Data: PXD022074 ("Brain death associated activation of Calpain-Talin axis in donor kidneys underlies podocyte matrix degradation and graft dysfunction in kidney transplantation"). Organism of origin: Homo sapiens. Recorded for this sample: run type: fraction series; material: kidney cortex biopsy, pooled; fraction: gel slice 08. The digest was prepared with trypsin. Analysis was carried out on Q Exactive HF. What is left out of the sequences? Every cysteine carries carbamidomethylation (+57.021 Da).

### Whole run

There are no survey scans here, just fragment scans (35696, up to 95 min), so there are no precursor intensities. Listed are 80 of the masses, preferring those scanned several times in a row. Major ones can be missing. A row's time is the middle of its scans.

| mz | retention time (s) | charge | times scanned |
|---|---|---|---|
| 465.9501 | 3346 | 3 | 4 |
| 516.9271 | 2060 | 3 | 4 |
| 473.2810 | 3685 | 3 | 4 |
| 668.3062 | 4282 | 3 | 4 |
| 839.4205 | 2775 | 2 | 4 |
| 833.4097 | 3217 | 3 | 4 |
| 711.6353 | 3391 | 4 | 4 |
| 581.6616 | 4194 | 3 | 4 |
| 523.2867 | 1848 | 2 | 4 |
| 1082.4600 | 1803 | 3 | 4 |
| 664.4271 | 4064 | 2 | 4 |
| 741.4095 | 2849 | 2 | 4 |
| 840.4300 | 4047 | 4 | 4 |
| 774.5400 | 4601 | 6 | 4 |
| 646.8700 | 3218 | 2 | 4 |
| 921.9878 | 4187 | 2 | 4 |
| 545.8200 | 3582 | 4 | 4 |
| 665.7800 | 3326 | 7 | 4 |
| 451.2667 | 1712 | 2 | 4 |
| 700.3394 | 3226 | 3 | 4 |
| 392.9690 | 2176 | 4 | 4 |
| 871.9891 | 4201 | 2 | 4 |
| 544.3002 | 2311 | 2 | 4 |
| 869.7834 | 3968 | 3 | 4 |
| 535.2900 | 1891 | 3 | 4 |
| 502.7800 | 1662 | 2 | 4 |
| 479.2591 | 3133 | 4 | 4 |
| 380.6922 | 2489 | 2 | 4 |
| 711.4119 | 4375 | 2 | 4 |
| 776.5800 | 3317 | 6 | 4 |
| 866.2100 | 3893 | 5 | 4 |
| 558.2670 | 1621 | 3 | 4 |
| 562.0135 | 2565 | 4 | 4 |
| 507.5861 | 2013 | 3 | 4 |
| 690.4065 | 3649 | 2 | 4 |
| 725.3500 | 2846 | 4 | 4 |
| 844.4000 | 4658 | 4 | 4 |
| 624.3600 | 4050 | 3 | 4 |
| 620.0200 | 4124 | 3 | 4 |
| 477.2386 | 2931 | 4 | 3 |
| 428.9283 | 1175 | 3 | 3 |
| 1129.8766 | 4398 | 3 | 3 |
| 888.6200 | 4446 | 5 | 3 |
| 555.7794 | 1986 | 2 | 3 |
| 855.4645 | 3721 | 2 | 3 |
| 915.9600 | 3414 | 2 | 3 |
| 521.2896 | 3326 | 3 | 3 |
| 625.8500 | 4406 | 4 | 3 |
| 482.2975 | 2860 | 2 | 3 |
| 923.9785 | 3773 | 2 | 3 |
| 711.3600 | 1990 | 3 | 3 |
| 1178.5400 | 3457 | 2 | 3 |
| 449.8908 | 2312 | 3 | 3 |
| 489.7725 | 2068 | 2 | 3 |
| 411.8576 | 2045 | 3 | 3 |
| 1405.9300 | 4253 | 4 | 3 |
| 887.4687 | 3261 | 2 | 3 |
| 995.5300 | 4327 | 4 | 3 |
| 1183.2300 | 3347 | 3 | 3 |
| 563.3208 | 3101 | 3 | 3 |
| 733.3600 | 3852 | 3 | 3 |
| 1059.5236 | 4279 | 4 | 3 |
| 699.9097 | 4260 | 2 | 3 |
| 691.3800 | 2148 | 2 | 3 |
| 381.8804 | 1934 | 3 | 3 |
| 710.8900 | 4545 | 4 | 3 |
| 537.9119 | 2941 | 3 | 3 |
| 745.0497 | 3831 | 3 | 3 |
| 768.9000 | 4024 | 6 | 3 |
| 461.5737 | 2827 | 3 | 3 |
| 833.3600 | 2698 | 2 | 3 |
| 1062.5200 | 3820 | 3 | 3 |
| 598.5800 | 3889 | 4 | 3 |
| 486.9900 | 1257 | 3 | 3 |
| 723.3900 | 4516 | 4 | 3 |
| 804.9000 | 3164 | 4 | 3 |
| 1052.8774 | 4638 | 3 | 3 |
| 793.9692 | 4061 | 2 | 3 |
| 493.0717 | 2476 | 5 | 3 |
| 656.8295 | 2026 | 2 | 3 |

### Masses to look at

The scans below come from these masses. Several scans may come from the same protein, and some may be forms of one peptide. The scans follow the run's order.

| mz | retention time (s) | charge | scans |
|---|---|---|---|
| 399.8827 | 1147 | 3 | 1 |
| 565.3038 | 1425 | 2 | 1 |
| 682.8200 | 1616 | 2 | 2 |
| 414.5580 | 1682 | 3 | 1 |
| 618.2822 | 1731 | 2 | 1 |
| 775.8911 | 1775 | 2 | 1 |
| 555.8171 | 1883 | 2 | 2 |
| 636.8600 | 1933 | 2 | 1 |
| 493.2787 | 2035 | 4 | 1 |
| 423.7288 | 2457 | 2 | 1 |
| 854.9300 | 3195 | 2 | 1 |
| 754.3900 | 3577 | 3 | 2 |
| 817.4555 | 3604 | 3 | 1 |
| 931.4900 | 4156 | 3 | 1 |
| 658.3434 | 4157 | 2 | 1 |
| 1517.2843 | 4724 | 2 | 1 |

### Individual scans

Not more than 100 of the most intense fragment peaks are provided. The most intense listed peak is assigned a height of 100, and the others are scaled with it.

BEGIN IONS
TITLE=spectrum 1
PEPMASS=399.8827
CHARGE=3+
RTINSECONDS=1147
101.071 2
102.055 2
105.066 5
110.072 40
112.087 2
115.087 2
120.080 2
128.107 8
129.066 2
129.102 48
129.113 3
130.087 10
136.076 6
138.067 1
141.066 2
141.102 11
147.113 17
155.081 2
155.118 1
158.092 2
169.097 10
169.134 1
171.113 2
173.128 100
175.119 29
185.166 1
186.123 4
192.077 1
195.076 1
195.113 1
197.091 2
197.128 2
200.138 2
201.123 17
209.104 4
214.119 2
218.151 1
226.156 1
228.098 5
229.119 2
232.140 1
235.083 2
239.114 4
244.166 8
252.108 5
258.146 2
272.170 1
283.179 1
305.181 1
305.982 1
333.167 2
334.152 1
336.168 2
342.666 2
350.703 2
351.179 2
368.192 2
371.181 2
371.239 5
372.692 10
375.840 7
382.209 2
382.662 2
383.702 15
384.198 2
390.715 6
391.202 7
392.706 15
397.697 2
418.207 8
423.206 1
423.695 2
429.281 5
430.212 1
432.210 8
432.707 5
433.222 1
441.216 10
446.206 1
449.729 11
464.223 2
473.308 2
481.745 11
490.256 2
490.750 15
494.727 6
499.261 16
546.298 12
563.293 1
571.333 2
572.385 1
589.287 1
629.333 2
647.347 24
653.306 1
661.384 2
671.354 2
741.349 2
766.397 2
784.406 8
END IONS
Peak annotations:
a2	173.128
immonium H	110.072
y1	175.119
y5	647.347
b2	201.123
y8^2	499.261
y6^2	392.706
y6-H2O^2	383.702
y8-NH3^2	490.750
y4	546.298
y7^2	449.729
y7-NH3^2	441.216
y6	784.406
y3	418.207
internal-NH	252.108
internal-HT	239.114
internal-VN-CO	186.123
immonium R	129.113
immonium Q	101.071
internal-VNH	351.179
immonium R-NH3	112.087
y8-H2O^2	490.256
y6-H2O	766.397
internal-VN	214.119
y5-H2O	629.333
y1-NH3	158.092
b7-NH3^2	382.209
Sequence: SIVNHTKQDR, very high
Source protein: Guanine nucleotide exchange factor VAV2 (VAV2, P52735)

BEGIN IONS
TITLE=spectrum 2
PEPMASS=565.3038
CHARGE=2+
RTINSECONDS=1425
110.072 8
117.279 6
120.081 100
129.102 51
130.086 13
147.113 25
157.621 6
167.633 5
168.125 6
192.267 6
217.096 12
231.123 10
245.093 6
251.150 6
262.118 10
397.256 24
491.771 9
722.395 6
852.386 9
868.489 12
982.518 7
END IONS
Peak annotations:
immonium F	120.081
y1-H2O	129.102
y1	147.113
y3	397.256
y1-NH3	130.086
y7	868.489
b2	262.118
y8^2	491.771
immonium H	110.072
b2-NH3	245.093
internal-HI	251.150
Sequence: FNDEVKHIK, very high
Source protein: Guanine nucleotide exchange factor VAV2 (VAV2, P52735)

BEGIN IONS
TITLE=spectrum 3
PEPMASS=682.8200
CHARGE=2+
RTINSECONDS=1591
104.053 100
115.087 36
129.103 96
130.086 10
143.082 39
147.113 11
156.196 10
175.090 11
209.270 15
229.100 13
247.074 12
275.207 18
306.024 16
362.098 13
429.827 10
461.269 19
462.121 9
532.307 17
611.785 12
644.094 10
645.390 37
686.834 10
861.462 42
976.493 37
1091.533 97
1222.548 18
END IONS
Peak annotations:
immonium M	104.053
y10	1091.533
y1-H2O	129.103
y8	861.462
b2	143.082
y6	645.390
y9	976.493
a2	115.087
y4	461.269
y11	1222.548
y2	275.207
y5	532.307
internal-MDN[Deamidated]	362.098
internal-MD	247.074
y11^2	611.785
y1	147.113
y1-NH3	130.086
Sequence: AAMDN[Deamidated]SEIAGEKK, very high
Source protein: MICOS complex subunit MIC60 (IMMT, Q16891)

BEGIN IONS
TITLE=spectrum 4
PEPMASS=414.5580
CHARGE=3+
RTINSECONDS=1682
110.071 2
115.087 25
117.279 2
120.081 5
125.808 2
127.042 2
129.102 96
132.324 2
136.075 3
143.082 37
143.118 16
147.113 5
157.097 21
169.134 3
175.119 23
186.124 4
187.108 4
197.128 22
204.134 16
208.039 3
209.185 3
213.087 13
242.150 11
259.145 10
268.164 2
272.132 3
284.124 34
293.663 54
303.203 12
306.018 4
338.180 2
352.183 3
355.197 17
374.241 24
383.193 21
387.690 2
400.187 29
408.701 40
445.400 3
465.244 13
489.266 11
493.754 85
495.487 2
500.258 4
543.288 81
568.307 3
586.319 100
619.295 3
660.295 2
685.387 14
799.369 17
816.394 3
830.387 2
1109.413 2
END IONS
Peak annotations: nothing assigned
Sequence: no peptide assigned
Several fragments fit a peptide of similar m/z: AAVPDAVGK (2+, m/z 414.23): b2 143.082, y1 147.113, y2 204.134, b3 242.150, y3 303.203, y4 374.241, y5 489.266, y6 586.319, y7 685.387

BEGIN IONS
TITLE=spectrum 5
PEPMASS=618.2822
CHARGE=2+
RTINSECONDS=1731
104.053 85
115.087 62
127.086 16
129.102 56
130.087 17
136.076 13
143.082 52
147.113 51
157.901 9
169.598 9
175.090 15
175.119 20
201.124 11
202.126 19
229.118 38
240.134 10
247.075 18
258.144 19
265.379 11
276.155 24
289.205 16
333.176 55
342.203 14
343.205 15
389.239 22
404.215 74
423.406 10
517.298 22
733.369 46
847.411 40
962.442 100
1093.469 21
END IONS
Compared with scan 3, the neutral mass is about 129.08 Da lighter. Shared peaks include scan 3's b2 and y1. Shifted by that mass: scan 3's y9 to 847.411 (y8 here), y10 to 962.442 (y9 here), y11 to 1093.469 (y10 here).
Peak annotations:
y9	962.442
immonium M	104.053
y4	404.215
a2	115.087
y1-H2O	129.102
y3	333.176
b2	143.082
y1	147.113
y7	733.369
y8	847.411
y2	276.155
y5	517.298
y10	1093.469
y2-H2O	258.144
internal-MD	247.075
y1-NH3	130.087
Sequence: AAMDNSEIAGEK, very high
Source protein: MICOS complex subunit MIC60 (IMMT, Q16891)

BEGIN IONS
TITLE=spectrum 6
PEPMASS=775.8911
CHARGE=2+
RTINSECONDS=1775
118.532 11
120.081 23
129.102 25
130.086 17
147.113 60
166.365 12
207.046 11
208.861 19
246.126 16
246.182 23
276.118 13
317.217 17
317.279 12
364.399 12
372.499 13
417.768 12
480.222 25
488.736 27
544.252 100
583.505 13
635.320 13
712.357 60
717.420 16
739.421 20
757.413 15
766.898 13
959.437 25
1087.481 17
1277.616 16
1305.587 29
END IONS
Peak annotations:
b9^2	544.252
y1	147.113
b11	1305.587
y1-H2O	129.102
b8	959.437
b8^2	480.222
y2	246.182
immonium F	120.081
y1-NH3	130.086
y3	317.217
a2	246.126
Sequence: CINRETGQQFAVK, high
Source protein: Peripheral plasma membrane protein CASK (CASK, O14936)

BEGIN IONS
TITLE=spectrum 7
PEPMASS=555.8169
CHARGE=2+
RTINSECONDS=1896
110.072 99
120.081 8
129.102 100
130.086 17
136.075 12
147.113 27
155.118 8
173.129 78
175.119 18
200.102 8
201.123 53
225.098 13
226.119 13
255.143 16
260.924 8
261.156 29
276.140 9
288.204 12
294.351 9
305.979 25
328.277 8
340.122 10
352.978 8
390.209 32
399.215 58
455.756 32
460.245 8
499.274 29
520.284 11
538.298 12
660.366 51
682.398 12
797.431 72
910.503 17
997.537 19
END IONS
Peak annotations:
y1-H2O	129.102
immonium H	110.072
a2	173.129
y7	797.431
y7^2	399.215
b2	201.123
y6	660.366
y7-H2O^2	390.209
y8^2	455.756
y9^2	499.274
y2	261.156
y1	147.113
y9	997.537
y8	910.503
y1-NH3	130.086
internal-HS	225.098
b5	538.298
b5-H2O	520.284
internal-AQ	200.102
y4	460.245
Sequence: LSLHSIAQNK, very high
Source protein: Guanine nucleotide exchange factor VAV2 (VAV2, P52735)

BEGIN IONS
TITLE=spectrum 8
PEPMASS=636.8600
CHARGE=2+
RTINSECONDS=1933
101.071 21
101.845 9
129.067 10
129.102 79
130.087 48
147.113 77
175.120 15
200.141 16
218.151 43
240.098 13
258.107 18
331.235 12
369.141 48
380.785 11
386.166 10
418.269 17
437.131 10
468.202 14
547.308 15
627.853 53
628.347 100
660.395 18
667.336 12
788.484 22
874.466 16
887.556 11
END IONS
Peak annotations:
p-NH3^2	628.347
y1-H2O	129.102
y1	147.113
p-H2O^2	627.853
y1-NH3	130.087
b3-NH3	369.141
y2	218.151
y7	788.484
a1	101.071
y6	660.395
b2	258.107
y4	418.269
y2-H2O	200.141
y5	547.308
b4-NH3	468.202
b2-H2O	240.098
y3	331.235
y8	887.556
b3	386.166
Sequence: QEQVKIESLAK, very high
Source protein: MICOS complex subunit MIC60 (IMMT, Q16891)

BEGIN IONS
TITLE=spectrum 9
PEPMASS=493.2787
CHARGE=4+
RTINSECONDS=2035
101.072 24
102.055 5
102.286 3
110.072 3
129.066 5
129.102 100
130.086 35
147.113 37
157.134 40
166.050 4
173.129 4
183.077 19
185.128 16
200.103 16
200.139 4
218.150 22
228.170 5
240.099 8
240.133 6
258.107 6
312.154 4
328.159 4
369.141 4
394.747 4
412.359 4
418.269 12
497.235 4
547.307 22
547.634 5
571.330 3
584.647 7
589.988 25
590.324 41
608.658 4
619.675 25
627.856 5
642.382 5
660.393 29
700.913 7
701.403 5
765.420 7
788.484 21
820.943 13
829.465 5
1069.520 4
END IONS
Against scan 8, this peptide measures about 697.38 Da heavier. Recurring here: that scan's y1, y2, y4, y5, y6 and y7.
Peak annotations:
y1-H2O	129.102
a2	157.134
y1	147.113
y1-NH3	130.086
y6	660.393
y16^3	619.675
immonium Q	101.072
y5	547.307
y2	218.150
y7	788.484
internal-AQ	200.103
b2	185.128
y14-NH3^2	820.943
y4	418.269
internal-QE-H2O	240.099
y12^2	700.913
y13^2	765.420
internal-QE	258.107
y6-H2O	642.382
y11-H2O^2	627.856
y14^2	829.465
internal-VK	228.170
immonium E	102.055
y2-H2O	200.139
b16^3	608.658
internal-AQQ	328.159
y7^2	394.747
Sequence: LAQQEKQEQVKIESLAK, very high
Source protein: MICOS complex subunit MIC60 (IMMT, Q16891)

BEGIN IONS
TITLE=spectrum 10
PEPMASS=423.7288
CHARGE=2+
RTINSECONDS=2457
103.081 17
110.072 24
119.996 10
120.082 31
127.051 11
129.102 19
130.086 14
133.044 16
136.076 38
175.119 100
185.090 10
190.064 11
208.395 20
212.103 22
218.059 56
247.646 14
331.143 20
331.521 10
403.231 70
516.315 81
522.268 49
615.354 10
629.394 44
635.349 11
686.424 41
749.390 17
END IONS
Peak annotations:
y1	175.119
y4	516.315
y3	403.231
b2	218.059
y5	629.394
y6	686.424
b3	331.143
a1	133.044
a2	190.064
Sequence: CGLLLDR, very high
Source protein: Alanine--tRNA ligase, mitochondrial (AARS2, Q5JTZ9)

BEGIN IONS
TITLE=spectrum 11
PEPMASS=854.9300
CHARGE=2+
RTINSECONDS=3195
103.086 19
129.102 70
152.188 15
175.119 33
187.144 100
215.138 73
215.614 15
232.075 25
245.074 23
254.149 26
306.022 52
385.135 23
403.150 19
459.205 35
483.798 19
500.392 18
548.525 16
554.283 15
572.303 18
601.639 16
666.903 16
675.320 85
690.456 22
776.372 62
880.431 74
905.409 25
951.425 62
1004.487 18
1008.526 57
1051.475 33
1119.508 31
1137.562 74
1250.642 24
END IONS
Peak annotations:
a2	187.144
y7	880.431
y9	1137.562
b2	215.138
y8	1008.526
b4	459.205
y1	175.119
y10	1250.642
internal-ED	245.074
b5	572.303
b5-H2O	554.283
Sequence: TLEDIEKNYMSPLR, high
Source protein: Guanine nucleotide exchange factor VAV2 (VAV2, P52735)

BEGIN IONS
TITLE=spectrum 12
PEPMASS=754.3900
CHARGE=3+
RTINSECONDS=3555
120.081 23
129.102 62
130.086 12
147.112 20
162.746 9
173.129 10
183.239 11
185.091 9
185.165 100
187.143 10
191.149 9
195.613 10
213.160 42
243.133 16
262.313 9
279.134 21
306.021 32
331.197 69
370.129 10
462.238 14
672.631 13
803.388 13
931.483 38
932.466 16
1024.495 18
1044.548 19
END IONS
Peak annotations: nothing assigned
Sequence: none found

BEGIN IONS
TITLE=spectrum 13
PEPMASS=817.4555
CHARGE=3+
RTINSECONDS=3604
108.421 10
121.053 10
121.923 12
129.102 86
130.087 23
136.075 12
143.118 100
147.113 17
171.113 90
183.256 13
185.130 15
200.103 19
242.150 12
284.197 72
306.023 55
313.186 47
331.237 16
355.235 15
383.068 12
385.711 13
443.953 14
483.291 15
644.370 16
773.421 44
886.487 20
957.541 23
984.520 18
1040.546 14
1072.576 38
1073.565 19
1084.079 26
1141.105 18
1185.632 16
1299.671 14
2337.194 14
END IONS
Peak annotations:
a2	143.118
b2	171.113
y1-H2O	129.102
b3	284.197
internal-LAQ	313.186
y7	773.421
y10	1072.576
y20^2	1084.079
y1-NH3	130.087
y9	957.541
y8	886.487
internal-AQ	200.103
y18^2	984.520
y1	147.113
y3	331.237
y6	644.370
y11	1185.632
internal-LA	185.130
b4	355.235
b5	483.291
y12	1299.671
internal-QL	242.150
Sequence: AVLAQLGCPIKNLDALENAQAIK, very high
Source protein: NLR family member X1 (NLRX1, Q86UT6)

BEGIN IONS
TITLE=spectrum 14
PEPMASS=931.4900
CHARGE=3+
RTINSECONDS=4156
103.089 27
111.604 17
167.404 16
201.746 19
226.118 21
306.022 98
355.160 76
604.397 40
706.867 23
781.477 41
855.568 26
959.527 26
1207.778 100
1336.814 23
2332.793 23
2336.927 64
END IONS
Peak annotations:
y11	1207.778
internal-EPQ	355.160
y14^2	781.477
y11^2	604.397
y7	855.568
y12	1336.814
Sequence: LAGTGLCSDPEEPQEPAAIIVNLLRK via the M+1 peak, low; or LAGTGLCSDPEEPQ[Deamidated]EPAAIIVNLLRK, very low
Either deamidation, or the instrument picked a heavier isotope.
Source protein: NLR family member X1 (NLRX1, Q86UT6), if the peptide is right

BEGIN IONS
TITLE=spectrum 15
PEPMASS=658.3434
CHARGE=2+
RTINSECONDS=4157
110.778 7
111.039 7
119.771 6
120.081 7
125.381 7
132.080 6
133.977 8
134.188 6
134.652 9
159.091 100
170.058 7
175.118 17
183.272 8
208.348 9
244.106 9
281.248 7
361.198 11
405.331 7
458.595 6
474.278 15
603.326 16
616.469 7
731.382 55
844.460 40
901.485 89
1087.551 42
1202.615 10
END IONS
Peak annotations:
immonium W	159.091
y7	901.485
y5	731.382
y8	1087.551
y6	844.460
y1	175.118
y4	603.326
y3	474.278
y2	361.198
y9	1202.615
internal-WG	244.106
Sequence: LDWGLQELWR, very high
Source protein: Solute carrier family 22 member 12 (SLC22A12, Q96S37)

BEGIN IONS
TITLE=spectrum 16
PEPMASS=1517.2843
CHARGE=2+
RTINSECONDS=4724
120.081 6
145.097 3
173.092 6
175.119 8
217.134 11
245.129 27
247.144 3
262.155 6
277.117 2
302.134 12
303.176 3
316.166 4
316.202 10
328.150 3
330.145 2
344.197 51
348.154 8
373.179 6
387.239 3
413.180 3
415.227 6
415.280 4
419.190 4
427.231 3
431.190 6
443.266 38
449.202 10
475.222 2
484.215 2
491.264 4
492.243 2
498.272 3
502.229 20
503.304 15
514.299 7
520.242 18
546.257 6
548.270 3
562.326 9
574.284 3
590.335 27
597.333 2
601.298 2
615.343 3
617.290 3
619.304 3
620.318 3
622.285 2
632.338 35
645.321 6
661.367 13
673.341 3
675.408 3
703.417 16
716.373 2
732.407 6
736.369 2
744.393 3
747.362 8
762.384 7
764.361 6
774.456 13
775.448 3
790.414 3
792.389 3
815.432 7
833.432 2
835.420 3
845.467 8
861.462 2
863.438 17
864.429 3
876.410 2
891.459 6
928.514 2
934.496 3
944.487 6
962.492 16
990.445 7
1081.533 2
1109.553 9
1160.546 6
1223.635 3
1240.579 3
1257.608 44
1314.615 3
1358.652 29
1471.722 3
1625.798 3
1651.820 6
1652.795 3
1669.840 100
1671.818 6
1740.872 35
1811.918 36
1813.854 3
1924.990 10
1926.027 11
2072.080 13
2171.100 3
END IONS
Peak annotations:
y15	1669.840
internal-PFV	344.197
y11	1257.608
internal-PFVV	443.266
y17	1811.918
y16	1740.872
y5	632.338
y12	1358.652
internal-PF	245.129
internal-PFVVF	590.335
b5-H2O	502.229
b5	520.242
b8	863.438
b9	962.492
internal-PFVVFI	703.417
y19	2072.080
b3	302.134
internal-PF-CO	217.134
y18	1924.990
b4	449.202
b10	1109.553
internal-AEF	348.154
y1	175.119
y6	747.362
y8	990.445
b2	173.092
b4-H2O	431.190
immonium F	120.081
y10	1160.546
b9-H2O	944.487
y15-H2O	1651.820
b7	764.361
internal-FAP	316.166
internal-AEFA	419.190
y15-NH3	1652.795
y13	1471.722
y2	303.176
y20	2171.100
y15^2	835.420
a9	934.496
b6	617.290
internal-FV	247.144
a2	145.097
y11-NH3	1240.579
a5	492.243
internal-EF	277.117
y7	876.410
a7	736.369
internal-AEF-H2O	330.145
Sequence: TAEFAPFVVFIAAPTITPGLNEDESLQR, very high
Source protein: Peripheral plasma membrane protein CASK (CASK, O14936)

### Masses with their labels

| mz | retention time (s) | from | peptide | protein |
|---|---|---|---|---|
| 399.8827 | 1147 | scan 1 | SIVNHTKQDR | VAV2 |
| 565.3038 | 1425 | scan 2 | FNDEVKHIK | VAV2 |
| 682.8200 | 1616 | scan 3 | AAMDN[Deamidated]SEIAGEKK | IMMT |
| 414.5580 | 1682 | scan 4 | unknown | - |
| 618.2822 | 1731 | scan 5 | AAMDNSEIAGEK | IMMT |
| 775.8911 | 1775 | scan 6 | CINRETGQQFAVK | CASK |
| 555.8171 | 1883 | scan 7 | LSLHSIAQNK | VAV2 |
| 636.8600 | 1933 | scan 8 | QEQVKIESLAK | IMMT |
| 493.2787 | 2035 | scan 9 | LAQQEKQEQVKIESLAK | IMMT |
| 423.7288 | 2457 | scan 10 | CGLLLDR | AARS2 |
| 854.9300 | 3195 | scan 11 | TLEDIEKNYMSPLR | VAV2 |
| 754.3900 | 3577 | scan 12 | unknown | - |
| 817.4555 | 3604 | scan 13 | AVLAQLGCPIKNLDALENAQAIK | NLRX1 |
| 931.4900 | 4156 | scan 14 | LAGTGLCSDPEEPQEPAAIIVNLLRK via the M+1 peak (only a guess) | NLRX1, if the peptide is right |
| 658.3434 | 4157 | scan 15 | LDWGLQELWR | SLC22A12 |
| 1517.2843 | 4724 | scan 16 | TAEFAPFVVFIAAPTITPGLNEDESLQR | CASK |

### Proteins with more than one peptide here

- Scans 1, 2, 7 and 11: 4 peptides of Guanine nucleotide exchange factor VAV2 (VAV2, P52735). These scans cover residues 115-124, 216-229, 416-425 and 713-721 of its 878 residues.
- Scans 3, 5, 8 and 9: 4 peptides of MICOS complex subunit MIC60 (IMMT, Q16891). These scans cover residues 206-222 and 258-270 of its 758 residues.
- Scans 6 and 16: 2 peptides of Peripheral plasma membrane protein CASK (CASK, O14936). These scans cover residues 29-41 and 847-874 of its 926 residues.